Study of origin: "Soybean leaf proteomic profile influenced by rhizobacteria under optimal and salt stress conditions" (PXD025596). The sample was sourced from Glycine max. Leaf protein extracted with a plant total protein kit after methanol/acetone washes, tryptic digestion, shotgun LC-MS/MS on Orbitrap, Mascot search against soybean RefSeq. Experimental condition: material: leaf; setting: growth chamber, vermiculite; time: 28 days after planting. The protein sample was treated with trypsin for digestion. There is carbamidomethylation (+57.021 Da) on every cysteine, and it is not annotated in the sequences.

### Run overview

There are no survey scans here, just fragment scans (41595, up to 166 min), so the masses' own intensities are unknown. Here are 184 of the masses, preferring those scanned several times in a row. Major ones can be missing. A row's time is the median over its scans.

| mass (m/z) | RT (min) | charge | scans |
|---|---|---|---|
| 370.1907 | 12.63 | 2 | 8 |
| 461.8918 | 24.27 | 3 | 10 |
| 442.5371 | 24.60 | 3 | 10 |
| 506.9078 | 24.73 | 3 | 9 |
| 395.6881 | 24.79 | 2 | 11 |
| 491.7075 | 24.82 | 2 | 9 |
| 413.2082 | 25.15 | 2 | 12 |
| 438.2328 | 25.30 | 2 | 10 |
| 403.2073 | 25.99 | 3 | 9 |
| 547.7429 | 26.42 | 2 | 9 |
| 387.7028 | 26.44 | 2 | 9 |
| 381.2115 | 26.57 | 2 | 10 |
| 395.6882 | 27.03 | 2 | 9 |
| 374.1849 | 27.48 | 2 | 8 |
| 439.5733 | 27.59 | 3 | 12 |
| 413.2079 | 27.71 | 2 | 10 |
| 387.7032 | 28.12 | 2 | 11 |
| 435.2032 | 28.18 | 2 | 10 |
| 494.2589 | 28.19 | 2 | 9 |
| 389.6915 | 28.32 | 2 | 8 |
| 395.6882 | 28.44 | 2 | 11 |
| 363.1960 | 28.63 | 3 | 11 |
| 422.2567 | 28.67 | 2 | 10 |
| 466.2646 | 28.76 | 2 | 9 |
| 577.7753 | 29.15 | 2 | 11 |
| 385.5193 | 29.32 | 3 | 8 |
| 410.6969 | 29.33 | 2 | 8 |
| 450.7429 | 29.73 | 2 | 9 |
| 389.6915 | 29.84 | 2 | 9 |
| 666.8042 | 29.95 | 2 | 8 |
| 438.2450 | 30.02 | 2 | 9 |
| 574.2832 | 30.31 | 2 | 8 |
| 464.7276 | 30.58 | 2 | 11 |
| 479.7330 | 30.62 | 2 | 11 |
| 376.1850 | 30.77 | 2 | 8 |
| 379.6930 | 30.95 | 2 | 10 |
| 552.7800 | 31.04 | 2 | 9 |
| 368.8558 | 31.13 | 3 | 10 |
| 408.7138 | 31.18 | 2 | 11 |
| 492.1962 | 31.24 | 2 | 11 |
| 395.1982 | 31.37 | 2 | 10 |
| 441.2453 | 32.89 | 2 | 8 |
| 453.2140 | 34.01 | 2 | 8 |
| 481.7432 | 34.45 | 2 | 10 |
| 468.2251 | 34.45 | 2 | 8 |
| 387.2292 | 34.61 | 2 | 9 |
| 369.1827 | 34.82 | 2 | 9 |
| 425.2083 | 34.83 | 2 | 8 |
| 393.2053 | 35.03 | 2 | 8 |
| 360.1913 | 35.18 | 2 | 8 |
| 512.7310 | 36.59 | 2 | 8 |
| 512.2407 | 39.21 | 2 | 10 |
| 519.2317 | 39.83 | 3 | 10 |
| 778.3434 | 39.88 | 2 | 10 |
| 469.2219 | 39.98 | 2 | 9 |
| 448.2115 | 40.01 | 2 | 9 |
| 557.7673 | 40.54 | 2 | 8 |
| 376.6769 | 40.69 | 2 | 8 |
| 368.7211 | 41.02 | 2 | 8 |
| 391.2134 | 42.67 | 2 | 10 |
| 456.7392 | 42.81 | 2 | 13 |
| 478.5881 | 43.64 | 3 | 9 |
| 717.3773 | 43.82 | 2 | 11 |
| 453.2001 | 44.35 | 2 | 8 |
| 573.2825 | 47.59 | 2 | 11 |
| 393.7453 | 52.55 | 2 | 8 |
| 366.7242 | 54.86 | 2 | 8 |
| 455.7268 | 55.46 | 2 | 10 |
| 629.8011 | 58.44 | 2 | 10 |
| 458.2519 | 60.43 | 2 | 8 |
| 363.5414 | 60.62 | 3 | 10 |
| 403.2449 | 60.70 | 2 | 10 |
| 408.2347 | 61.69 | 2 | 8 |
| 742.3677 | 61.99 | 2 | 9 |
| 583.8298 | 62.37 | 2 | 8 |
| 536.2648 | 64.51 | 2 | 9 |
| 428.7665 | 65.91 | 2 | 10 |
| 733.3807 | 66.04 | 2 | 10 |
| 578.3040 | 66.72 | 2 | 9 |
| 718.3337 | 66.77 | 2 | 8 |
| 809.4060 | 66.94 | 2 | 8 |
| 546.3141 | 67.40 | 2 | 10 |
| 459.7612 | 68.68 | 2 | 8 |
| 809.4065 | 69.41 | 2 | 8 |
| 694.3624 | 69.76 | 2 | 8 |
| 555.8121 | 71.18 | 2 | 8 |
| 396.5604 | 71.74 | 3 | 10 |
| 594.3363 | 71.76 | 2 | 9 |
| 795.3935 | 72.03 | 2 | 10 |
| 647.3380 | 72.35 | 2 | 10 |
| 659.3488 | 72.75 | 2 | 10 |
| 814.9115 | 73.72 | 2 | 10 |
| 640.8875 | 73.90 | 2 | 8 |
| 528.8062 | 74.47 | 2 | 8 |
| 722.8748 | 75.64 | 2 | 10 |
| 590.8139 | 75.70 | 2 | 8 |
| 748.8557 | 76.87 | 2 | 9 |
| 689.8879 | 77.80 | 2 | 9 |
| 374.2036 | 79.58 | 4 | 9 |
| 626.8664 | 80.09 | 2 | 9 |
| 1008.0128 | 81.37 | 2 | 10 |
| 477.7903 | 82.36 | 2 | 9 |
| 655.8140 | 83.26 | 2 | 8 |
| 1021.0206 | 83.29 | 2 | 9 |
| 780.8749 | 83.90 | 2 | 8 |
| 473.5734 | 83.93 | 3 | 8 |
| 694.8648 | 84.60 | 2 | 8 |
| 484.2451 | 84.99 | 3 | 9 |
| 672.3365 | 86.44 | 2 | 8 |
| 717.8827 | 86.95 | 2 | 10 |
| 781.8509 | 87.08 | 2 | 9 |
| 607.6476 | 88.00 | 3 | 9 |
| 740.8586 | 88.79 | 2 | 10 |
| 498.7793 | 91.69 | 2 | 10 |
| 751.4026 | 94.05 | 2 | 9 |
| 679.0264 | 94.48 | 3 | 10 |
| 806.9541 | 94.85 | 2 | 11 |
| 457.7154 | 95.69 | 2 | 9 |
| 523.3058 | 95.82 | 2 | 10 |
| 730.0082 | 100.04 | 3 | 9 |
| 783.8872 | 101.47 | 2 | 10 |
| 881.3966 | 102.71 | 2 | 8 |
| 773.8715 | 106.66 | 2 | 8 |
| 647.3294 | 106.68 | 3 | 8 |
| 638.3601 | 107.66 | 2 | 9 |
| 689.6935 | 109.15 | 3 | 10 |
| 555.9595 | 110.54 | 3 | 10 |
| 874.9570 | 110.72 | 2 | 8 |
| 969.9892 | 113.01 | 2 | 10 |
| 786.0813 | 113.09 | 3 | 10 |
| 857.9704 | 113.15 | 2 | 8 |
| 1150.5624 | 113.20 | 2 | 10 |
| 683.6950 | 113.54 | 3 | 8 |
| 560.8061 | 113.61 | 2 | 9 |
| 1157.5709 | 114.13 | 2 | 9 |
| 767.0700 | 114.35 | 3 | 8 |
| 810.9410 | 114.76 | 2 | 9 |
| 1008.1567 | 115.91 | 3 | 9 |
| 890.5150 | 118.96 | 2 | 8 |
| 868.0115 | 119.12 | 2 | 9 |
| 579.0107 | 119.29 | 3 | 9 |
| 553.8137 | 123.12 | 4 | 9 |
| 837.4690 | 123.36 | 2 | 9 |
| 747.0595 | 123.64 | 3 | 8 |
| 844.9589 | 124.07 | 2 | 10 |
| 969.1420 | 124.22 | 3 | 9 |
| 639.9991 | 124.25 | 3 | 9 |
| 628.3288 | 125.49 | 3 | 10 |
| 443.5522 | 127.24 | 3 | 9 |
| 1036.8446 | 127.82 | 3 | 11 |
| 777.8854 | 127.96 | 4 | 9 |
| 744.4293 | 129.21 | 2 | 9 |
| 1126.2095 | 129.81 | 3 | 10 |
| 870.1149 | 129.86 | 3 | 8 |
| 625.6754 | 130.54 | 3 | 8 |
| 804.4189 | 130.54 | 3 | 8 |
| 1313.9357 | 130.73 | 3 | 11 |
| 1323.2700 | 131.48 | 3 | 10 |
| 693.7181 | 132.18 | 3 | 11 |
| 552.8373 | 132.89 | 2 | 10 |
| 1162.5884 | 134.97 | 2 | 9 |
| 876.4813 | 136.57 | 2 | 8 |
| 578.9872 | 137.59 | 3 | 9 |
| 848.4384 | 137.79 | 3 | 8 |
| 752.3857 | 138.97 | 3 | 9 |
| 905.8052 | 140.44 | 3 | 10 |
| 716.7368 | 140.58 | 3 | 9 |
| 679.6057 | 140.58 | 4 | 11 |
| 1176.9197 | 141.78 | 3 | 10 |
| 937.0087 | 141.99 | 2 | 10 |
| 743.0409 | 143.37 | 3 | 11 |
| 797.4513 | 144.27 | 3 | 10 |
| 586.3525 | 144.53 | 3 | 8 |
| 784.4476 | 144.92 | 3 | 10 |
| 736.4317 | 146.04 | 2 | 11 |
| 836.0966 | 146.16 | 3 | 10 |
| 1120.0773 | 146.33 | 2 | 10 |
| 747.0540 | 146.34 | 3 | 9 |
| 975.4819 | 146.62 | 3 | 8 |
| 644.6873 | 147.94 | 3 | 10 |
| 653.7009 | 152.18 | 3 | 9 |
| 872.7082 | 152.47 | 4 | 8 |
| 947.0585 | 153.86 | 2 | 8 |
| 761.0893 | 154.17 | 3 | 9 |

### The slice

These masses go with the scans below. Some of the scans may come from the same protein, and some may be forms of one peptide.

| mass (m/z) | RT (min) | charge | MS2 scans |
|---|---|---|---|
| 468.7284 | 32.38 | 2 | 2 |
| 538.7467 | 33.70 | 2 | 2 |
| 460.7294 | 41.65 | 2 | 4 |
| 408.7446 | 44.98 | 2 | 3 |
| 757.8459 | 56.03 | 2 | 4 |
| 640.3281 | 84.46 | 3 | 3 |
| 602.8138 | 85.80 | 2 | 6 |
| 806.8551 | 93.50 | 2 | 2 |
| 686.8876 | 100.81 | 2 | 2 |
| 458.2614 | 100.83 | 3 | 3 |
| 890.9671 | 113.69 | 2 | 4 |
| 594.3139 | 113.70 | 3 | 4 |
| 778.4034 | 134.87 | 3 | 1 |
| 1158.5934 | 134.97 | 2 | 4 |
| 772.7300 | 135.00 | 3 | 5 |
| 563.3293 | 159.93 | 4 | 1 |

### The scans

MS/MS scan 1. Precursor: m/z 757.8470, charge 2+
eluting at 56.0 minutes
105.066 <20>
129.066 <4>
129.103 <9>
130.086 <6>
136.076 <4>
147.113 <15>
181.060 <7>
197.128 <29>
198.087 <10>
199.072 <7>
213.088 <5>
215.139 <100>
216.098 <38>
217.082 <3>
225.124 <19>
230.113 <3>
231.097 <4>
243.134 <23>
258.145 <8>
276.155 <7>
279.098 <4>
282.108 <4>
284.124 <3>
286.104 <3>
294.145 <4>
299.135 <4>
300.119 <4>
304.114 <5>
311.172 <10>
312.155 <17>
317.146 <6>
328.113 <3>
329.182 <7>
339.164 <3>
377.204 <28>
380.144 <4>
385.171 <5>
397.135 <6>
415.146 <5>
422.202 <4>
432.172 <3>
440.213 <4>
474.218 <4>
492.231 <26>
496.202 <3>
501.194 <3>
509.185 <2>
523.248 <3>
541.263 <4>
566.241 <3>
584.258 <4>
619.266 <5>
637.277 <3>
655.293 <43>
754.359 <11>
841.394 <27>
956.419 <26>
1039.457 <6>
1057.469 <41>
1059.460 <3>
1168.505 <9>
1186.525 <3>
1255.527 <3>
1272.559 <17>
What each peak is:
129.103 y1-H2O
130.086 y1-NH3
136.076 imm. Y
147.113 y1
198.087 internal SQ-H2O
199.072 internal TD-H2O
213.088 internal TE-H2O
215.139 a2
216.098 internal SQ
217.082 internal TD
225.124 b2-H2O
230.113 internal QT
231.097 internal TE
243.134 b2
258.145 y2-H2O
276.155 y2
279.098 internal YD
286.104 internal TDS-H2O
299.135 internal SQT-H2O
304.114 internal TDS
311.172 internal LSQ-H2O
312.155 b3-H2O
317.146 internal SQT
329.182 internal LSQ
377.204 y3
380.144 internal YDT
432.172 internal SQTD
440.213 b4-H2O
474.218 y4-H2O
492.231 y4
509.185 internal YDTE
541.263 b5-H2O
584.258 y10-H2O++
637.277 y5-H2O
655.293 y5
754.359 y6
841.394 y7
956.419 y8
1039.457 y9-H2O
1057.469 y9
1168.505 y10-NH3
1255.527 y11-NH3
1272.559 y11
Putative peptide: ELSQTDSVYDTEK (firm, 99%)
Source protein: RuBisCO large subunit-binding protein subunit alpha, chloroplastic (LOC100775463, I1LR60)

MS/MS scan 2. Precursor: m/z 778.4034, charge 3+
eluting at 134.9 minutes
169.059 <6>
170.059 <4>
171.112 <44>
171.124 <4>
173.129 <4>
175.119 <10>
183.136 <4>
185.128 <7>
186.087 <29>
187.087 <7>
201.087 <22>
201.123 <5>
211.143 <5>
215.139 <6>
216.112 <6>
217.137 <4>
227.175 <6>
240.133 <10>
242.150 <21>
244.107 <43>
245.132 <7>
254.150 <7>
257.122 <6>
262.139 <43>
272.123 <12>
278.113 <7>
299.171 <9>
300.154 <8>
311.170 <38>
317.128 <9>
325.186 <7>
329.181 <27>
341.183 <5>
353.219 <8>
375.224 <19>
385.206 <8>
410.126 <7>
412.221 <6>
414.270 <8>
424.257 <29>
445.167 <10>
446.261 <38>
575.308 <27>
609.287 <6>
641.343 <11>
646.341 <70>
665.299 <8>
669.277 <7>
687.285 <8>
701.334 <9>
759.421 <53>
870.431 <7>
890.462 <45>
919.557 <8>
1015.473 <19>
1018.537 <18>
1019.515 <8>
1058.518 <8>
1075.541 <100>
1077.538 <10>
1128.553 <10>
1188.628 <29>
What each peak is:
171.112 b2
173.129 internal SI-CO
185.128 internal IA
186.087 internal GQ
201.087 internal AE
201.123 internal SI
227.175 internal LI
242.150 b3
262.139 y2
272.123 internal AEA
299.171 internal IGQ
300.154 internal AID
311.170 b4-H2O
329.181 b4
375.224 y3
385.206 internal IAEA
424.257 b5-H2O
446.261 y4
575.308 y5
646.341 y6
759.421 y7
1015.473 b11
1128.553 b12
Putative peptide: AVASISAGNDELIGQM[+15.9949]IAEAIDK at M+1 (good, 95%)
Source protein: RuBisCO large subunit-binding protein subunit alpha, chloroplastic (LOC100775463, I1LR60)

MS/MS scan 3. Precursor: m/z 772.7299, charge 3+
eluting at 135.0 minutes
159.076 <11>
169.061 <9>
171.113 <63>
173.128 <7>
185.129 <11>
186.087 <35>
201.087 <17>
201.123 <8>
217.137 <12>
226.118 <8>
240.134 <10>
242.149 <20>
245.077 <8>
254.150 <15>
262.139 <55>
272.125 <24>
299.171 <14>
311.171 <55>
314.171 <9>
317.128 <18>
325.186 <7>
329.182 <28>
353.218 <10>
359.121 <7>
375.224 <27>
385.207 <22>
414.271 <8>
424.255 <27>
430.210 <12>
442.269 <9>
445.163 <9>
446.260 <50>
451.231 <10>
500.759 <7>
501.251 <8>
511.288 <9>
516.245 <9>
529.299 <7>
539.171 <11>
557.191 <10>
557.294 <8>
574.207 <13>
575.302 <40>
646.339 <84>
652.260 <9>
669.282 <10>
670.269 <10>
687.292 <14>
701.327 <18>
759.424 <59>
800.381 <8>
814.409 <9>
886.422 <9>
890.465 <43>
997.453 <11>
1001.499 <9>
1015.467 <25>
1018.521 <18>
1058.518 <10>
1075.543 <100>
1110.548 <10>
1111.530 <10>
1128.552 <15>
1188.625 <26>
What each peak is:
159.076 internal AS
171.113 b2
173.128 internal SI-CO
185.129 internal IA
186.087 internal GQ
201.087 internal AE
201.123 internal SI
242.149 b3
245.077 internal DE
262.139 y2
272.125 internal AEA
299.171 internal IGQ
311.171 b4-H2O
314.171 internal IAE
317.128 internal GQM
329.182 b4
359.121 internal NDE
375.224 y3
385.207 internal IAEA
414.271 a5
424.255 b5-H2O
430.210 internal IGQM
442.269 b5
446.260 y4
500.759 y9-H2O++
501.251 y9-NH3++
511.288 b6-H2O
529.299 b6
557.294 y5-H2O
575.302 y5
646.339 y6
759.424 y7
886.422 b10
890.465 y8
997.453 b11-H2O
1001.499 y9-NH3
1015.467 b11
1018.521 y9
1058.518 y10-NH3
1075.543 y10
1110.548 b12-H2O
1111.530 b12-NH3
1128.552 b12
1188.625 y11
Putative peptide: AVASISAGNDELIGQMIAEAIDK (firm, 99%)
Source protein: RuBisCO large subunit-binding protein subunit alpha, chloroplastic (LOC100775463, I1LR60)

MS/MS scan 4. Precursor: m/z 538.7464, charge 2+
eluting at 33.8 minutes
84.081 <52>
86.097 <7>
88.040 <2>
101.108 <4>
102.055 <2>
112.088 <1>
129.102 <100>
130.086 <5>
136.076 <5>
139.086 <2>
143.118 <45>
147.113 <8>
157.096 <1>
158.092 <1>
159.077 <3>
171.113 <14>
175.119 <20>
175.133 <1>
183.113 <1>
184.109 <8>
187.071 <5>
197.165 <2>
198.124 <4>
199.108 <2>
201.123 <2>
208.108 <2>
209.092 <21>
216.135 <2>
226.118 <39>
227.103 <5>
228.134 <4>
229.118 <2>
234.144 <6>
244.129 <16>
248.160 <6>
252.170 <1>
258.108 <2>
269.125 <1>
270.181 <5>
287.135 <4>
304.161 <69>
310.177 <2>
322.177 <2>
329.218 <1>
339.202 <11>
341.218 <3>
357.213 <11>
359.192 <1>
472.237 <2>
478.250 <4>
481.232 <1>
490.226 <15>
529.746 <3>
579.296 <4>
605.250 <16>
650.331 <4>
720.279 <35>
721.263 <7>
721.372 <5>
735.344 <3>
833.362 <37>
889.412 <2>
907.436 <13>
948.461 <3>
What each peak is:
84.081 imm. K-NH3
86.097 imm. L/I
88.040 a1
101.108 imm. K
102.055 imm. E
112.088 imm. R-NH3
158.092 y1-NH3
159.077 internal DA-CO
175.119 y1
187.071 internal DA
201.123 internal LD-CO
216.135 a2
226.118 b2-H2O
227.103 b2-NH3
229.118 internal LD
244.129 b2
287.135 y2-NH3
304.161 y2
329.218 a3
339.202 b3-H2O
357.213 b3
472.237 b4
481.232 y8++
490.226 y4
529.746 prec-H2O++
605.250 y5
720.279 y6
833.362 y7
Putative peptide: DKLDDADER (firm, 99%)
Source protein: a variant or close relative of RuBisCO large subunit-binding protein subunit alpha, chloroplastic (LOC100775463, I1LR60)

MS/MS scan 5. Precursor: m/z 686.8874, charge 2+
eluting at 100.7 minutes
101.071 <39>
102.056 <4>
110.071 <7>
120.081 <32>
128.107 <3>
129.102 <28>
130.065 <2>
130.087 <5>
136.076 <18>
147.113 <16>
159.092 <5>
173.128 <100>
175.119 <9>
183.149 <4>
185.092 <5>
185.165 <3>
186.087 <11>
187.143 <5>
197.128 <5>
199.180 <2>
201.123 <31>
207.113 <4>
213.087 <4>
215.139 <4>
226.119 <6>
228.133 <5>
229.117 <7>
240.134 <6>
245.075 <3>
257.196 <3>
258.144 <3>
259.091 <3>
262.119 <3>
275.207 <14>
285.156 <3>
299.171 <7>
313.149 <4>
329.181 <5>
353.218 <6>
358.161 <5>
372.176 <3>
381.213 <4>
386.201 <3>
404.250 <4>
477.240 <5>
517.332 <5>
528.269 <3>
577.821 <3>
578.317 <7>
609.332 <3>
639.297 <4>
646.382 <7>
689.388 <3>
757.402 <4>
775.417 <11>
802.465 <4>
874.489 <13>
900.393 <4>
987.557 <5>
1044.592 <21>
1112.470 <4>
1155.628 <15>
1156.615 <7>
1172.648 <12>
What each peak is:
101.071 imm. Q
102.056 imm. E
129.102 y1-H2O
130.087 y1-NH3
147.113 y1
173.128 a2
186.087 internal QG
201.123 b2
228.133 internal VQ
229.117 internal VE
240.134 internal EK-H2O
257.196 y2-H2O
258.144 internal EK
259.091 internal EE
275.207 y2
285.156 internal VQG
299.171 internal QGL
329.181 b3
358.161 internal VEE
372.176 internal EEL
386.201 b4
404.250 y3
517.332 y4
577.821 y10-H2O++
578.317 y10-NH3++
646.382 y5
757.402 y6-H2O
775.417 y6
874.489 y7
1044.592 y9
1155.628 y10-NH3
1172.648 y10
Putative peptide: TVQGLVEELEKK (firm, 99%)
Source protein: RuBisCO large subunit-binding protein subunit alpha, chloroplastic (LOC100775463, I1LR60)

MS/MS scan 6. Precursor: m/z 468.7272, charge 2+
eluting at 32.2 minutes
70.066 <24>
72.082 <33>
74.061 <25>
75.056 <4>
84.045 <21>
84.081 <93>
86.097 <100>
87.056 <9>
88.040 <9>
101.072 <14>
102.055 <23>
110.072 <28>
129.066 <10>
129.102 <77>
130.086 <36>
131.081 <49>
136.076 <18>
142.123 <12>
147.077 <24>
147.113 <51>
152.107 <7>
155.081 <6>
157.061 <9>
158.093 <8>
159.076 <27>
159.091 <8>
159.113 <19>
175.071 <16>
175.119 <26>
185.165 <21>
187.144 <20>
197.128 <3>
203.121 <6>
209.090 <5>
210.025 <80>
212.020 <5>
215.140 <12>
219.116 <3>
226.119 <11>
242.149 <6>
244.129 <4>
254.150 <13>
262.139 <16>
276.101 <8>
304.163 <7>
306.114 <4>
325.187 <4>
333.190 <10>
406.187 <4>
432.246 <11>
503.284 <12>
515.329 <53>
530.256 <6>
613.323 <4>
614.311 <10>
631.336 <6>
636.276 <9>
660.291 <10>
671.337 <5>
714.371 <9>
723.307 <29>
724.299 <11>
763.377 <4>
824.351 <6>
What each peak is:
84.045 imm. Q-NH3
84.081 imm. K-NH3
86.097 imm. L/I
88.040 imm. D
101.072 imm. Q
129.102 y1-H2O
130.086 y1-NH3
131.081 a2
147.113 y1
159.076 b2
242.149 internal AGI
244.129 y2-H2O
262.139 y2
306.114 b3
432.246 y4
503.284 y5
613.323 y6-H2O
614.311 y6-NH3
631.336 y6
Putative peptide: SAM[+15.9949]QAGIDK (firm, 99%)
Source protein: RuBisCO large subunit-binding protein subunit alpha, chloroplastic (LOC100775463, I1LR60)

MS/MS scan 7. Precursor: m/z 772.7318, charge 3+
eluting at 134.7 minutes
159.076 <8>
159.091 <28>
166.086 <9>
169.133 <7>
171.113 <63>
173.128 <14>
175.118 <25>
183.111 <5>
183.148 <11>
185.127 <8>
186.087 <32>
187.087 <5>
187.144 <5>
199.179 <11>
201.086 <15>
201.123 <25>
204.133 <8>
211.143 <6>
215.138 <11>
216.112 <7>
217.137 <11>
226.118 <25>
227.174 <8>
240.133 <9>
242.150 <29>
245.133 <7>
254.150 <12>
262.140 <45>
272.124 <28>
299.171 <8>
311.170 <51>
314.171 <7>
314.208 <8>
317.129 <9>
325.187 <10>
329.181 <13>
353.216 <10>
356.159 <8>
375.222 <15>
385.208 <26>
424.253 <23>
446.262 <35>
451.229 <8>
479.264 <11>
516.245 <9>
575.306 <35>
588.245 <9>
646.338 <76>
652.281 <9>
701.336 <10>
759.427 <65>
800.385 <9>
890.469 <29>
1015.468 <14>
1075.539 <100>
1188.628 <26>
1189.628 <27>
Same precursor as scan 3 and at about the same time. The peaks in common include scan 3's y3, y4, y5, y6, y7, y8, y10 and y11.
What each peak is:
159.076 internal AS
171.113 b2
173.128 internal SI-CO
183.111 internal SI-H2O
185.127 internal IA
186.087 internal GQ
199.179 internal LI-CO
201.086 internal AE
201.123 internal SI
217.137 internal MI-CO
227.174 internal LI
242.150 b3
245.133 internal MI
262.140 y2
272.124 internal AEA
299.171 internal IGQ
311.170 b4-H2O
314.171 internal IAE
317.129 internal GQM
329.181 b4
375.222 y3
385.208 internal IAEA
424.253 b5-H2O
446.262 y4
575.306 y5
646.338 y6
759.427 y7
890.469 y8
1015.468 b11
1075.539 y10
1188.628 y11
1189.628 y11 13C
Putative peptide: AVASISAGNDELIGQMIAEAIDK (firm, 99%)
Source protein: RuBisCO large subunit-binding protein subunit alpha, chloroplastic (LOC100775463, I1LR60)

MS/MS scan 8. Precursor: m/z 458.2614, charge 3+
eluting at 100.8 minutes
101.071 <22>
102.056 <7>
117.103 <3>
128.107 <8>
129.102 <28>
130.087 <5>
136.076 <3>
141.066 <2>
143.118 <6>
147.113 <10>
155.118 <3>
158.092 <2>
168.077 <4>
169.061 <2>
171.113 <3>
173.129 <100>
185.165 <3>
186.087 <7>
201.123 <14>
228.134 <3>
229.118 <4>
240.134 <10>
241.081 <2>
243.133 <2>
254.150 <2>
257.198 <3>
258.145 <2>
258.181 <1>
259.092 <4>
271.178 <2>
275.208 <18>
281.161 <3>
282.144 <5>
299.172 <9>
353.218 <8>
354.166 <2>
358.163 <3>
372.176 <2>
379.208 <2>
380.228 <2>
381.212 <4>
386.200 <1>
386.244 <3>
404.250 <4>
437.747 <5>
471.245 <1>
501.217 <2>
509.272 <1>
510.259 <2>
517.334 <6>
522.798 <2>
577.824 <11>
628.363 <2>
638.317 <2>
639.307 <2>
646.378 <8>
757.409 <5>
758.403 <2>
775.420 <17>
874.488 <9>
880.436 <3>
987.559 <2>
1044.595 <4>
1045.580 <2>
Same neutral mass as scan 5, at another charge and at about the same time. Shared peaks include that scan's y1, y2, y3, y4, y5, y6, y7 and y9.
What each peak is:
101.071 imm. Q
102.056 imm. E
129.102 y1-H2O
130.087 y1-NH3
143.118 internal GL-CO
147.113 y1
158.092 internal QG-CO
171.113 internal GL
173.129 a2
186.087 internal QG
201.123 b2
228.134 internal VQ
229.118 internal VE
240.134 internal EK-H2O
241.081 internal EE-H2O
243.133 internal EL
257.198 y2-H2O
258.145 internal EK
258.181 y2-NH3
259.092 internal EE
275.208 y2
299.172 internal QGL
354.166 internal EEL-H2O
358.163 internal VEE
372.176 internal EEL
379.208 y6-H2O++
386.200 b4
386.244 y3-H2O
404.250 y3
437.747 y7++
471.245 internal LVEE
501.217 internal EELE
517.334 y4
522.798 y9++
577.824 y10-H2O++
628.363 y5-H2O
646.378 y5
757.409 y6-H2O
775.420 y6
874.488 y7
1044.595 y9
Putative peptide: TVQGLVEELEKK (firm, 99%)
Source protein: RuBisCO large subunit-binding protein subunit alpha, chloroplastic (LOC100775463, I1LR60)

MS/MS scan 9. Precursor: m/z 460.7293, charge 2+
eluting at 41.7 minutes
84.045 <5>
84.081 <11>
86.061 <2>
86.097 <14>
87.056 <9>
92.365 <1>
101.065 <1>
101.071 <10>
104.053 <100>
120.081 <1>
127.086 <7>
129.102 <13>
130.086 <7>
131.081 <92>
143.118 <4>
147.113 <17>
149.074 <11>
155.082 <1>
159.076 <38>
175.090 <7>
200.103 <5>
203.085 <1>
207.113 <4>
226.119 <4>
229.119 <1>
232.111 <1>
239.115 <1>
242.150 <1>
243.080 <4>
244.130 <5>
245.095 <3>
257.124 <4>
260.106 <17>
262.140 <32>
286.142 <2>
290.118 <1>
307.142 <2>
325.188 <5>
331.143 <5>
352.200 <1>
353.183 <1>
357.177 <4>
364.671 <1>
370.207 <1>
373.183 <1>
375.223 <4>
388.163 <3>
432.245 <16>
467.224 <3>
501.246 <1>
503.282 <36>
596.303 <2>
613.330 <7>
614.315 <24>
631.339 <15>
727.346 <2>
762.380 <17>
Relative to scan 6, this peptide measures about 16.00 Da lighter. The peaks in common include scan 6's b2, y1, y2, y4, y5 and y6. Moved by the same mass: scan 6's b3 to 290.118.
What each peak is:
84.045 imm. Q-NH3
84.081 imm. K-NH3
86.097 imm. L/I
101.071 imm. Q
104.053 imm. M
129.102 y1-H2O
130.086 y1-NH3
131.081 a2
147.113 y1
159.076 b2
175.090 internal AM-CO
200.103 internal QA
203.085 internal AM
229.119 internal ID
232.111 internal MQ-CO
242.150 internal AGI
244.130 y2-H2O
257.124 internal QAG
260.106 internal MQ
262.140 y2
286.142 internal GID
290.118 b3
331.143 internal AMQ
357.177 internal AGID
370.207 internal QAGI
373.183 y7-NH3++
375.223 y3
388.163 internal MQAG
432.245 y4
503.282 y5
613.330 y6-H2O
614.315 y6-NH3
631.339 y6
762.380 y7
Putative peptide: SAMQAGIDK (firm, 99%)
Source protein: RuBisCO large subunit-binding protein subunit alpha, chloroplastic (LOC100775463, I1LR60)

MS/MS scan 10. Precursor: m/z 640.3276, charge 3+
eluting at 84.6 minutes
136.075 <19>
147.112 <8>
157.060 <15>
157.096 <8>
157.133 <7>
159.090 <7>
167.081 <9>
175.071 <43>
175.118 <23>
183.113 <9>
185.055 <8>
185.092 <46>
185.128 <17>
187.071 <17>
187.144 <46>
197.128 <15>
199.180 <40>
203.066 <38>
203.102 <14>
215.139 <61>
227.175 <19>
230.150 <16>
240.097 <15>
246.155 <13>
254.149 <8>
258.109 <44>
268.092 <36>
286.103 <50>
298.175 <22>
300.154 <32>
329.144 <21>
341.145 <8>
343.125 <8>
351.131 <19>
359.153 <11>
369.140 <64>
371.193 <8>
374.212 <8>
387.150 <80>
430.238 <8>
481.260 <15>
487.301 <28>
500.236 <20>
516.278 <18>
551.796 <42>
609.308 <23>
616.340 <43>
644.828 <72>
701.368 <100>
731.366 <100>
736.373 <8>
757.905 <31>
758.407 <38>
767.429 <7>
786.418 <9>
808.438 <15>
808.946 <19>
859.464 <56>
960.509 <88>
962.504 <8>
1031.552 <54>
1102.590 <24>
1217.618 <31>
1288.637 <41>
What each peak is:
157.133 internal IA-CO
175.071 a2
175.118 y1
185.055 b2-H2O
185.092 internal TT-H2O
185.128 internal IA
187.071 internal AD
187.144 internal TI-CO
197.128 internal TI-H2O
199.180 internal II-CO
203.066 b2
203.102 internal TT
215.139 internal TI
227.175 internal II
230.150 internal TK
246.155 y2
258.109 internal ADA
286.103 b3-H2O
300.154 internal IAD
329.144 internal ADAA
359.153 internal DAAT
371.193 internal ELQ
374.212 y3
387.150 b4-H2O
430.238 y7++
487.301 y4
500.236 b5-H2O
516.278 y9++
551.796 y10++
609.308 y11++
616.340 y5
644.828 y12++
701.368 y13++
731.366 y6
757.905 y14++
758.407 y14++ 13C
808.438 y15++
808.946 y15++ 13C
859.464 y7
960.509 y8
1031.552 y9
1102.590 y10
1217.618 y11
1288.637 y12
Putative peptide: DSTTIIADAATKDELQAR (firm, 99%)
Source protein: a variant or close relative of RuBisCO large subunit-binding protein subunit alpha, chloroplastic (LOC100775463, I1LR60)

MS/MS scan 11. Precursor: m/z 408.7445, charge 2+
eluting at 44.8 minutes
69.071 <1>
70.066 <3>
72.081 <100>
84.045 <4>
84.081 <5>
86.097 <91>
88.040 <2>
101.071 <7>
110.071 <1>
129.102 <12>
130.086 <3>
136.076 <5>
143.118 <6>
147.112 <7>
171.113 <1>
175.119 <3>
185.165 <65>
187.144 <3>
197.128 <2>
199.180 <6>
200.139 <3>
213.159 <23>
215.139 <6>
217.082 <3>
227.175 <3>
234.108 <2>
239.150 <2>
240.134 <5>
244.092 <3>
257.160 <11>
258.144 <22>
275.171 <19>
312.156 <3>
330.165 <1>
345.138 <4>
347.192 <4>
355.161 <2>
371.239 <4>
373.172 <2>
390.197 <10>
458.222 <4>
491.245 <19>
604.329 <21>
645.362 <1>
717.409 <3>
What each peak is:
72.081 imm. V
84.045 imm. Q-NH3
84.081 imm. K-NH3
86.097 imm. L/I
88.040 imm. D
101.071 imm. Q
129.102 y1-H2O
130.086 y1-NH3
147.112 y1
185.165 a2
187.144 internal IT-CO
197.128 internal IT-H2O
199.180 internal LI-CO
213.159 b2
215.139 internal IT
217.082 internal TD
227.175 internal LI
244.092 internal DQ
257.160 y2-H2O
258.144 y2-NH3
275.171 y2
312.156 internal ITD-H2O
330.165 internal ITD
345.138 internal TDQ
373.172 y3-NH3
390.197 y3
458.222 internal ITDQ
491.245 y4
604.329 y5
717.409 y6
Putative peptide: VLITDQK (firm, 99%)
Source protein: RuBisCO large subunit-binding protein subunit alpha, chloroplastic (LOC100775463, I1LR60)

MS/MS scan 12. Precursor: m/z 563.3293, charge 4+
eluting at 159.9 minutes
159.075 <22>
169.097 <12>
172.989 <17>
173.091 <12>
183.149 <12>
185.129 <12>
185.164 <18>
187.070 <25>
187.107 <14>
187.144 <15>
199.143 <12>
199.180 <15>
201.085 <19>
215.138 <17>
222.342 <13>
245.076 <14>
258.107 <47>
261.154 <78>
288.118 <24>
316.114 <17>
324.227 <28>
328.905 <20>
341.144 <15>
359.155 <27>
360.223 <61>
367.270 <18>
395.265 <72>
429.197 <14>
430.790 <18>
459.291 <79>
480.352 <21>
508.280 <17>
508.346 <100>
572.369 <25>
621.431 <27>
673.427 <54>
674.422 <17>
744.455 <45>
What each peak is:
159.075 internal TG
169.097 b2
173.091 internal AT
185.129 internal IA
187.070 internal GE
187.144 internal TL-CO
199.143 internal VV
201.085 internal AE
215.138 internal TL
245.076 internal ED
258.107 internal GEA
261.154 y2
288.118 internal TGE
316.114 internal AED
324.227 internal PLL
359.155 internal TGEA
360.223 y3
367.270 a4
395.265 b4
429.197 internal IAED
459.291 y4
480.352 a5
508.346 b5
572.369 y5
621.431 b6
673.427 y6
744.455 y7
Putative peptide: APLLIIAEDVTGEALATLVVNK (good, 90%)
Source protein: RuBisCO large subunit-binding protein subunit alpha, chloroplastic (LOC100775463, I1LR60)

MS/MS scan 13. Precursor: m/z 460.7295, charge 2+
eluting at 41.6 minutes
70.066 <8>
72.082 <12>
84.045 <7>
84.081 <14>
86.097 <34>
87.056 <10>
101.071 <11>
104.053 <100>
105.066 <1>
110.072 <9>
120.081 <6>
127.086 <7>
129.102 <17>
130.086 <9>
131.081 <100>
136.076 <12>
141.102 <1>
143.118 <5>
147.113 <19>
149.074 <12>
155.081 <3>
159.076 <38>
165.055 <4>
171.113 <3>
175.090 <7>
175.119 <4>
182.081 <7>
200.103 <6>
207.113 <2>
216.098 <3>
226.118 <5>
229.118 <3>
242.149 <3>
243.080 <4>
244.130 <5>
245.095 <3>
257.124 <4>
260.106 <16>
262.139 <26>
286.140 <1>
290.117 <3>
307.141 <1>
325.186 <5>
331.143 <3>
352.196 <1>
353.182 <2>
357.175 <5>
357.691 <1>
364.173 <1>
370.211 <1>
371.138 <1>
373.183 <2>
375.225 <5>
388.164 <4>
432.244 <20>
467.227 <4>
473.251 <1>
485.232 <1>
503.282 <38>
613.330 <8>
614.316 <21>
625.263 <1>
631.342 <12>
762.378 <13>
Same precursor as scan 9 and at about the same time. The peaks in common include scan 9's b3, y1, y2, y3, y4, y5, y6 and y7.
What each peak is:
84.045 imm. Q-NH3
84.081 imm. K-NH3
86.097 imm. L/I
101.071 imm. Q
104.053 imm. M
129.102 y1-H2O
130.086 y1-NH3
131.081 a2
143.118 internal GI-CO
147.113 y1
159.076 b2
171.113 internal GI
200.103 internal QA
229.118 internal ID
242.149 internal AGI
244.130 y2-H2O
257.124 internal QAG
260.106 internal MQ
262.139 y2
286.140 internal GID
290.117 b3
331.143 internal AMQ
357.175 internal AGID
370.211 internal QAGI
373.183 y7-NH3++
375.225 y3
388.164 internal MQAG
432.244 y4
503.282 y5
613.330 y6-H2O
614.316 y6-NH3
631.342 y6
762.378 y7
Putative peptide: SAMQAGIDK (firm, 99%)
Source protein: RuBisCO large subunit-binding protein subunit alpha, chloroplastic (LOC100775463, I1LR60)

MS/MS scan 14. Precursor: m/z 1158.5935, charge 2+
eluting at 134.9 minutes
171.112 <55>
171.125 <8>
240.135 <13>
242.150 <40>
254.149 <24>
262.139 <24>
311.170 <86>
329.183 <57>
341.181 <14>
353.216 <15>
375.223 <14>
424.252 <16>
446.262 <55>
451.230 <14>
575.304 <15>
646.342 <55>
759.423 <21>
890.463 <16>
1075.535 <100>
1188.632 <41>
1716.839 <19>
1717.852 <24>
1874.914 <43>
Same neutral mass as scan 7, in a different charge state and at about the same time. Recurring here: that scan's y3, y4, y5, y6, y7, y8, y10 and y11.
What each peak is:
171.112 b2
242.150 b3
262.139 y2
311.170 b4-H2O
329.183 b4
375.223 y3
424.252 b5-H2O
446.262 y4
575.304 y5
646.342 y6
759.423 y7
890.463 y8
1075.535 y10
1188.632 y11
1716.839 y16
1717.852 y16 13C
1874.914 y18
Putative peptide: AVASISAGNDELIGQMIAEAIDK (firm, 99%)
Source protein: RuBisCO large subunit-binding protein subunit alpha, chloroplastic (LOC100775463, I1LR60)

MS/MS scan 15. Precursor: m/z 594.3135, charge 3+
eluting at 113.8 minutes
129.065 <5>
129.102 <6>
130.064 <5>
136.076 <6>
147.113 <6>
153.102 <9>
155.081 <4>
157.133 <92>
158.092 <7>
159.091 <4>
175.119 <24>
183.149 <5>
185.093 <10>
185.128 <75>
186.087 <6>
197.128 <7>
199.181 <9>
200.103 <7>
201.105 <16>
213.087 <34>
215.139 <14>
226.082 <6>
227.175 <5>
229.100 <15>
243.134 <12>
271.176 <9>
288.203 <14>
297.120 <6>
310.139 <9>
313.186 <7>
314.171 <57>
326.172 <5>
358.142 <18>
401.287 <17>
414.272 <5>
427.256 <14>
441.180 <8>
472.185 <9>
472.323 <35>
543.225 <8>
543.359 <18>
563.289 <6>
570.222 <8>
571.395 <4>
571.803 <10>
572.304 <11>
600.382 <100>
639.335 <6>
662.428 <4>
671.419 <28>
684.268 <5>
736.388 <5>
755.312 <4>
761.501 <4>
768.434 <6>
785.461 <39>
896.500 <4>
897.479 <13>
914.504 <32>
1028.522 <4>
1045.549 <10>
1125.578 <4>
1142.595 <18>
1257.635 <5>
What each peak is:
129.065 internal AG
157.133 a2
158.092 y1-NH3
175.119 y1
185.093 internal PD-CO
185.128 b2
186.087 internal NA
199.181 internal LI-CO
200.103 internal AGA
201.105 internal PM-CO
213.087 internal PD
215.139 internal IE-CO
227.175 internal LI
229.100 internal PM
243.134 internal IE
271.176 y2-NH3
288.203 y2
310.139 internal PDP
313.186 internal GAAL
314.171 b3
326.172 internal LPD
358.142 internal PME
401.287 y3
427.256 b4
441.180 internal PDPM
472.185 internal PMEN
472.323 y4
543.225 internal PMENA
543.359 y5
563.289 y11-NH3++
570.222 internal PDPME
571.803 y11++
572.304 y11++ 13C
600.382 y6
639.335 b6
671.419 y7
684.268 internal PDPMEN
736.388 b7
768.434 y8-NH3
785.461 y8
896.500 y9-H2O
897.479 y9-NH3
914.504 y9
1028.522 y10-NH3
1045.549 y10
1125.578 y11-NH3
1142.595 y11
1257.635 y12
Putative peptide: AIELPDPMENAGAALIR (firm, 99%)
Source protein: RuBisCO large subunit-binding protein subunit alpha, chloroplastic (LOC100775463, I1LR60)

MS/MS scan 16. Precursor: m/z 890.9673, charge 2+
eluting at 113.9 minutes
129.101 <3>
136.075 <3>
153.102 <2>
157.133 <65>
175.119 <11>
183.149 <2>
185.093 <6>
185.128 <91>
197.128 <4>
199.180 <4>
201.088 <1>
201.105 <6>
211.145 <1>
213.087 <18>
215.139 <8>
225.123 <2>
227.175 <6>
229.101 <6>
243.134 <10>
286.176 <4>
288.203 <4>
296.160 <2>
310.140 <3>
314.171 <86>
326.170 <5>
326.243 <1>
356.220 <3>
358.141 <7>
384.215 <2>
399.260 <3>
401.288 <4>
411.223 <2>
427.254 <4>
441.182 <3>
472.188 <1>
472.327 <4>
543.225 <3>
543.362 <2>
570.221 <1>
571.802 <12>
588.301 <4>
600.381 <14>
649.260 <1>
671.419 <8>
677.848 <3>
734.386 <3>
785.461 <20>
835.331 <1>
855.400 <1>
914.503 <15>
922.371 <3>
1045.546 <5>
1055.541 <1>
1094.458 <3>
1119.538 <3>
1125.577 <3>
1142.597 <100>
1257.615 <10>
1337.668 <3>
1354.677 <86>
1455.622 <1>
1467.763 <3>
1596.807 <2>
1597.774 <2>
The same neutral mass as scan 15, at another charge and at about the same time. Shared peaks include that scan's y6, y7, y8, y9, y10, y11, y11++ and y12.
What each peak is:
157.133 a2
175.119 y1
183.149 internal LP-CO
185.093 internal PD-CO
185.128 b2
199.180 internal LI-CO
201.105 internal PM-CO
211.145 internal LP
213.087 internal PD
215.139 internal IE-CO
225.123 internal IE-H2O
227.175 internal LI
229.101 internal PM
243.134 internal IE
286.176 a3
288.203 y2
296.160 b3-H2O
310.140 internal PDP
314.171 b3
326.170 internal LPD
356.220 internal IEL
358.141 internal PME
399.260 a4
401.288 y3
427.254 b4
441.182 internal PDPM
472.188 internal PMEN
472.327 y4
543.225 internal PMENA
543.362 y5
570.221 internal PDPME
571.802 y11++
600.381 y6
671.419 y7
677.848 y13++
734.386 y14++
785.461 y8
914.503 y9
1045.546 y10
1125.577 y11-NH3
1142.597 y11
1257.615 y12
1354.677 y13
1467.763 y14
1596.807 y15
Putative peptide: AIELPDPMENAGAALIR (firm, 99%)
Source protein: RuBisCO large subunit-binding protein subunit alpha, chloroplastic (LOC100775463, I1LR60)

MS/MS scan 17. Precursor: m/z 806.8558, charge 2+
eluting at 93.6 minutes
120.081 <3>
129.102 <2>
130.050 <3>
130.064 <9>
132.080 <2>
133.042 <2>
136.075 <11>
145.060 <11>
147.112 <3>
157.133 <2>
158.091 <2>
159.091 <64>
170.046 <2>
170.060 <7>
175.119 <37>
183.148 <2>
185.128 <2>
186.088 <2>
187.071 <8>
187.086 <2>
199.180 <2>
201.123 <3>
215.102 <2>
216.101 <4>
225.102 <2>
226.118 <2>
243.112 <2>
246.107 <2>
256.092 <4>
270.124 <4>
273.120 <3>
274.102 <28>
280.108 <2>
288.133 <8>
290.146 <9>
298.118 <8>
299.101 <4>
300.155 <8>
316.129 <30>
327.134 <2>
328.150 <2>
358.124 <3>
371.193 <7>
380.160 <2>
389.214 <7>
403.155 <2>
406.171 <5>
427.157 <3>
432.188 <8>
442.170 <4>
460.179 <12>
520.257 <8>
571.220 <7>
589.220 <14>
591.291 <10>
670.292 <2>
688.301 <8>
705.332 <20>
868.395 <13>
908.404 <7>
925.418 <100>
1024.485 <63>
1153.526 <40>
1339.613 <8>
What each peak is:
136.075 imm. Y
145.060 b2
158.091 y1-NH3
159.091 imm. W
175.119 y1
186.088 internal NA
187.071 internal GE
215.102 internal VD
246.107 a3
256.092 b3-H2O
273.120 y2-NH3
274.102 b3
288.133 internal EW-CO
290.146 y2
298.118 internal EW-H2O
316.129 internal EW
389.214 y3
406.171 internal GYNA
432.188 a4
442.170 b4-H2O
460.179 b4
520.257 y4
571.220 b5-H2O
589.220 b5
591.291 y5
688.301 b6
705.332 y6
868.395 y7
925.418 y8
1024.485 y9
1153.526 y10
1339.613 y11
Putative peptide: SGEWEVGYNAMVDR (firm, 99%)
Source protein: a variant or close relative of RuBisCO large subunit-binding protein subunit alpha, chloroplastic (LOC100775463, I1LR60)

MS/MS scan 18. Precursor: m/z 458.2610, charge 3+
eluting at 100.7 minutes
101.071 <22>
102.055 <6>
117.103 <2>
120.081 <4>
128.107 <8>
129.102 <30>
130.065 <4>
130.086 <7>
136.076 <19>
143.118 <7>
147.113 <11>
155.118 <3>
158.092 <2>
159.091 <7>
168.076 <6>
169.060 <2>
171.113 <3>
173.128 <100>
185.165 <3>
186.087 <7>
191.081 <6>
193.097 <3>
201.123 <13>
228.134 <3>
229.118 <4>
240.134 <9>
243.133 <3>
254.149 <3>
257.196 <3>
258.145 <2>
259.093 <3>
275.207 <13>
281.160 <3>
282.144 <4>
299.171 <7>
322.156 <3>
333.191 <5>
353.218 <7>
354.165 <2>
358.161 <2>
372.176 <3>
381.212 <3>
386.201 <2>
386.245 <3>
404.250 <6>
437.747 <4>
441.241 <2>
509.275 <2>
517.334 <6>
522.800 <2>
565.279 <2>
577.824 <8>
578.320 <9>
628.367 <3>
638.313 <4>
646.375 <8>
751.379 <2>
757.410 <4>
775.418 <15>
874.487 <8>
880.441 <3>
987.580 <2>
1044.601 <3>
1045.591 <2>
Same neutral mass as scan 5, at another charge and at about the same time. Recurring here: that scan's y1, y2, y3, y4, y5, y6, y7 and y9.
What each peak is:
101.071 imm. Q
102.055 imm. E
129.102 y1-H2O
130.086 y1-NH3
143.118 internal GL-CO
147.113 y1
158.092 internal QG-CO
171.113 internal GL
173.128 a2
186.087 internal QG
201.123 b2
228.134 internal VQ
229.118 internal VE
240.134 internal EK-H2O
243.133 internal EL
257.196 y2-H2O
258.145 internal EK
259.093 internal EE
275.207 y2
299.171 internal QGL
354.165 internal EEL-H2O
358.161 internal VEE
372.176 internal EEL
386.201 b4
404.250 y3
437.747 y7++
517.334 y4
522.800 y9++
577.824 y10-H2O++
578.320 y10-NH3++
628.367 y5-H2O
646.375 y5
757.410 y6-H2O
775.418 y6
874.487 y7
1044.601 y9
Putative peptide: TVQGLVEELEKK (firm, 99%)
Source protein: RuBisCO large subunit-binding protein subunit alpha, chloroplastic (LOC100775463, I1LR60)

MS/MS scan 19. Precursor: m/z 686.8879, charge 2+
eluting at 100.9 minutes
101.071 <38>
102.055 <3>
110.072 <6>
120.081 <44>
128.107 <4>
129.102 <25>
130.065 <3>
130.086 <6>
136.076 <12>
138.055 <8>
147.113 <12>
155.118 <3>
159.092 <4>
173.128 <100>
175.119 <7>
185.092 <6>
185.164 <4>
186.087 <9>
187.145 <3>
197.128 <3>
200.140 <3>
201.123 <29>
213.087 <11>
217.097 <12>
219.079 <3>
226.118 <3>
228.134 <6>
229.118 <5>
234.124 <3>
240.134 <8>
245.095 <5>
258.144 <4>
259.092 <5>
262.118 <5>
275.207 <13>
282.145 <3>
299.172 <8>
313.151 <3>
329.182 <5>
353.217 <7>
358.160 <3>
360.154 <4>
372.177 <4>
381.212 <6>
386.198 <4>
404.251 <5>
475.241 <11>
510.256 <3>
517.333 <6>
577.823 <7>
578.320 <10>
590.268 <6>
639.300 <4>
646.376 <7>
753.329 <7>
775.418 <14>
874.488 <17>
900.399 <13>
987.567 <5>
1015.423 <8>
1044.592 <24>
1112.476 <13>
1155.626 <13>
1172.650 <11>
Same neutral mass as scan 18, at another charge and at about the same time. Shared peaks include scan 18's y1, y2, y3, y4, y5, y6, y7 and y9.
What each peak is:
101.071 imm. Q
102.055 imm. E
129.102 y1-H2O
130.086 y1-NH3
147.113 y1
173.128 a2
186.087 internal QG
200.140 internal VQ-CO
201.123 b2
228.134 internal VQ
229.118 internal VE
240.134 internal EK-H2O
258.144 internal EK
259.092 internal EE
275.207 y2
299.172 internal QGL
329.182 b3
358.160 internal VEE
372.177 internal EEL
404.251 y3
517.333 y4
577.823 y10-H2O++
578.320 y10-NH3++
646.376 y5
775.418 y6
874.488 y7
987.567 y8
1044.592 y9
1155.626 y10-NH3
1172.650 y10
Putative peptide: TVQGLVEELEKK (firm, 99%)
Source protein: RuBisCO large subunit-binding protein subunit alpha, chloroplastic (LOC100775463, I1LR60)

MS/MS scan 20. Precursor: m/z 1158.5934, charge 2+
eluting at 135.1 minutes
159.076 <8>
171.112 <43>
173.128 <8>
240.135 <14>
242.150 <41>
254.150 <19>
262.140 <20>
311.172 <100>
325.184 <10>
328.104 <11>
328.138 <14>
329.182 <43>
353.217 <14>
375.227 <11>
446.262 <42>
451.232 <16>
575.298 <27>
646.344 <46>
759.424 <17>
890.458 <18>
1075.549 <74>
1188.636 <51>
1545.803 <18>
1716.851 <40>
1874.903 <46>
The same precursor as scan 14 and at about the same time. The peaks in common include scan 14's y5, y6, y7, y8, y10, y11, y16 and y18.
What each peak is:
159.076 internal AS
171.112 b2
242.150 b3
262.140 y2
311.172 b4-H2O
329.182 b4
375.227 y3
446.262 y4
575.298 y5
646.344 y6
759.424 y7
890.458 y8
1075.549 y10
1188.636 y11
1545.803 y14
1716.851 y16
1874.903 y18
Putative peptide: AVASISAGNDELIGQMIAEAIDK (firm, 99%)
Source protein: RuBisCO large subunit-binding protein subunit alpha, chloroplastic (LOC100775463, I1LR60)

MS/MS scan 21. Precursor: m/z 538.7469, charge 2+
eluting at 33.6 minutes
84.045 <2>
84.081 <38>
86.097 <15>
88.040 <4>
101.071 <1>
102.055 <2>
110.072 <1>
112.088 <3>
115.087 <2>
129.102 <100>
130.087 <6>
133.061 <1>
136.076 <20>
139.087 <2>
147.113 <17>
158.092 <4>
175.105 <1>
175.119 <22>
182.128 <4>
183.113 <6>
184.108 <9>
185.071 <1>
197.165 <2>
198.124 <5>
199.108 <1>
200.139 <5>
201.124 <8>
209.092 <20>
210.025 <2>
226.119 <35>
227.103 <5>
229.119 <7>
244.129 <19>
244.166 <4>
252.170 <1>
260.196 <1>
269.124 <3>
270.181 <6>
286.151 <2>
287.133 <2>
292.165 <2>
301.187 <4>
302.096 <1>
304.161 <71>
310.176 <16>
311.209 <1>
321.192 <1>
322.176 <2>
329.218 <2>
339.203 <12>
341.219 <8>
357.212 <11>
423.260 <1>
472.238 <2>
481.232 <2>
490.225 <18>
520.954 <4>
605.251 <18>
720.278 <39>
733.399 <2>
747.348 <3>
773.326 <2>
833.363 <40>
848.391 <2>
The same precursor as scan 4 and at about the same time. The peaks in common include that scan's b4, y1, y2, y4, y5, y6, y7 and y8++.
What each peak is:
84.045 imm. E-H2O
84.081 imm. K-NH3
86.097 imm. L/I
88.040 a1
102.055 imm. E
112.088 imm. R-NH3
158.092 y1-NH3
175.119 y1
201.124 internal LD-CO
226.119 b2-H2O
227.103 b2-NH3
229.119 internal LD
244.129 b2
286.151 y2-H2O
287.133 y2-NH3
302.096 internal DDA
304.161 y2
329.218 a3
339.203 b3-H2O
357.212 b3
472.238 b4
481.232 y8++
490.225 y4
605.251 y5
720.278 y6
773.326 b7
833.363 y7
Putative peptide: DKLDDADER (firm, 99%)
Source protein: a variant or close relative of RuBisCO large subunit-binding protein subunit alpha, chloroplastic (LOC100775463, I1LR60)

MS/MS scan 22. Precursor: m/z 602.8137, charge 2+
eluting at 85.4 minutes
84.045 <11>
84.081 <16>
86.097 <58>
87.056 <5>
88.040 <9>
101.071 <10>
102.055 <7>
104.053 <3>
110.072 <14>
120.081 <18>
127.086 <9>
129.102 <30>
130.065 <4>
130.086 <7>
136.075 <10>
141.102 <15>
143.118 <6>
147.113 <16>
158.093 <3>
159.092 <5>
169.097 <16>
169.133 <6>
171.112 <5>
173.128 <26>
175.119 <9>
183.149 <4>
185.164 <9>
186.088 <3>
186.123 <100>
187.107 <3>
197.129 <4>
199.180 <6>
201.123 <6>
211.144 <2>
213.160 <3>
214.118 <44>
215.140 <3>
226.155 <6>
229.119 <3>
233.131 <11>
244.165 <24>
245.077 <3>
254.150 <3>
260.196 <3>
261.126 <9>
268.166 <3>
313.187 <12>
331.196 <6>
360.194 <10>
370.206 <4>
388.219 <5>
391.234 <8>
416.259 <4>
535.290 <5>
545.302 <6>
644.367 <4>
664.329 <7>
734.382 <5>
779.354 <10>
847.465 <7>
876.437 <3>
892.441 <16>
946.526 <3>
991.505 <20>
What each peak is:
84.045 imm. E-H2O
84.081 imm. K-NH3
86.097 imm. L/I
87.056 a1
88.040 imm. D
102.055 imm. E
120.081 imm. F
129.102 y1-H2O
130.086 y1-NH3
147.113 y1
185.164 internal VL-CO
186.123 a2
201.123 internal LD-CO
213.160 internal VL
214.118 b2
226.155 y2-H2O
229.119 internal LD
244.165 y2
245.077 internal DE
313.187 b3
331.196 y3
370.206 y4-H2O
388.219 y4
535.290 y5
664.329 y6
779.354 y7
892.441 y8
991.505 y9
Putative peptide: NVVLDEFGSPK (firm, 99%)
Source protein: RuBisCO large subunit-binding protein subunit alpha, chloroplastic (LOC100775463, I1LR60)

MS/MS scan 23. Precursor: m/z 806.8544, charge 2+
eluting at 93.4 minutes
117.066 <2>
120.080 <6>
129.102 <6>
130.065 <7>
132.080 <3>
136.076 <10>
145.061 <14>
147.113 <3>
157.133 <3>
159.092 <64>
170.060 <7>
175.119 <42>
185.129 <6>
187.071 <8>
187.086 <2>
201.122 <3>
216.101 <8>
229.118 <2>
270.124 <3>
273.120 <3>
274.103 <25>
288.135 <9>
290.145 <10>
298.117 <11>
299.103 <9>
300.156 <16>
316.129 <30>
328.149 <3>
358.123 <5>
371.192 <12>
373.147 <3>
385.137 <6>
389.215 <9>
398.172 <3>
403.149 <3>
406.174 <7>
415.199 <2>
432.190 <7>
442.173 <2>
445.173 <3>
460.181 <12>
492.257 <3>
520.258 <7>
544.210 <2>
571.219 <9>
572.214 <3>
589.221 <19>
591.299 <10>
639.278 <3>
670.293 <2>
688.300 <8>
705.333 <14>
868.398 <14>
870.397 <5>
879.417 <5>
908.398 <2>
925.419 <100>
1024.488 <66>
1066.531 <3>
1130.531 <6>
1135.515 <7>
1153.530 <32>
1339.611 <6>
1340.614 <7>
The same precursor as scan 17 and at about the same time. Shared peaks include that scan's y4, y5, y6, y7, y8, y9, y10 and y11.
What each peak is:
117.066 a2
136.076 imm. Y
145.061 b2
159.092 imm. W
175.119 y1
187.071 internal GE
201.122 internal EV-CO
229.118 internal EV
273.120 y2-NH3
274.103 b3
288.135 internal EW-CO
290.145 y2
298.117 internal EW-H2O
316.129 internal EW
389.215 y3
406.174 internal GYNA
415.199 internal WEV
432.190 a4
442.173 b4-H2O
445.173 internal EWE
460.181 b4
520.258 y4
571.219 b5-H2O
589.221 b5
591.299 y5
670.293 b6-H2O
688.300 b6
705.333 y6
868.398 y7
908.398 y8-NH3
925.419 y8
1024.488 y9
1135.515 y10-H2O
1153.530 y10
1339.611 y11
1340.614 y11 13C
Putative peptide: SGEWEVGYNAMVDR (firm, 99%)
Source protein: a variant or close relative of RuBisCO large subunit-binding protein subunit alpha, chloroplastic (LOC100775463, I1LR60)

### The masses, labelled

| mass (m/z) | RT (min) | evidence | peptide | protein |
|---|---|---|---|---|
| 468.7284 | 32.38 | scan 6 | SAM[+15.9949]QAGIDK | RuBisCO large subunit-binding protein subunit alpha, chloroplastic (I1LR60) |
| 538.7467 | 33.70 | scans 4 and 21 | DKLDDADER | a variant or close relative of RuBisCO large subunit-binding protein subunit alpha, chloroplastic (I1LR60) |
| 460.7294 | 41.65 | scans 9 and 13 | SAMQAGIDK | RuBisCO large subunit-binding protein subunit alpha, chloroplastic (I1LR60) |
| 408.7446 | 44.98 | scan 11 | VLITDQK | RuBisCO large subunit-binding protein subunit alpha, chloroplastic (I1LR60) |
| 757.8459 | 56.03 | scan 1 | ELSQTDSVYDTEK | RuBisCO large subunit-binding protein subunit alpha, chloroplastic (I1LR60) |
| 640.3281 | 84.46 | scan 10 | DSTTIIADAATKDELQAR | a variant or close relative of RuBisCO large subunit-binding protein subunit alpha, chloroplastic (I1LR60) |
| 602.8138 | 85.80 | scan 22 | NVVLDEFGSPK | RuBisCO large subunit-binding protein subunit alpha, chloroplastic (I1LR60) |
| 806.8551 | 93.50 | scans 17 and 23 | SGEWEVGYNAMVDR | a variant or close relative of RuBisCO large subunit-binding protein subunit alpha, chloroplastic (I1LR60) |
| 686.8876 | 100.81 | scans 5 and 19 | TVQGLVEELEKK | RuBisCO large subunit-binding protein subunit alpha, chloroplastic (I1LR60) |
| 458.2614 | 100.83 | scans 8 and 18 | TVQGLVEELEKK | RuBisCO large subunit-binding protein subunit alpha, chloroplastic (I1LR60) |
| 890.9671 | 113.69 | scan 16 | AIELPDPMENAGAALIR | RuBisCO large subunit-binding protein subunit alpha, chloroplastic (I1LR60) |
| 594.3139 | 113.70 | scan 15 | AIELPDPMENAGAALIR | RuBisCO large subunit-binding protein subunit alpha, chloroplastic (I1LR60) |
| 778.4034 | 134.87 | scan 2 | AVASISAGNDELIGQM[+15.9949]IAEAIDK at M+1 | RuBisCO large subunit-binding protein subunit alpha, chloroplastic (I1LR60) |
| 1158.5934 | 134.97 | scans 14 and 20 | AVASISAGNDELIGQMIAEAIDK | RuBisCO large subunit-binding protein subunit alpha, chloroplastic (I1LR60) |
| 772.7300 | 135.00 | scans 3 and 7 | AVASISAGNDELIGQMIAEAIDK | RuBisCO large subunit-binding protein subunit alpha, chloroplastic (I1LR60) |
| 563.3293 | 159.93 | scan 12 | APLLIIAEDVTGEALATLVVNK | RuBisCO large subunit-binding protein subunit alpha, chloroplastic (I1LR60) |

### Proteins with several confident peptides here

- Scans 1, 2, 3, 4, 5, 6, 7, 8, 9, 10, 11, 12, 13, 14, 15, 16, 17, 18, 19, 20, 21, 22 and 23: 11 peptides of RuBisCO large subunit-binding protein subunit alpha, chloroplastic (LOC100775463, I1LR60) or of its close relatives.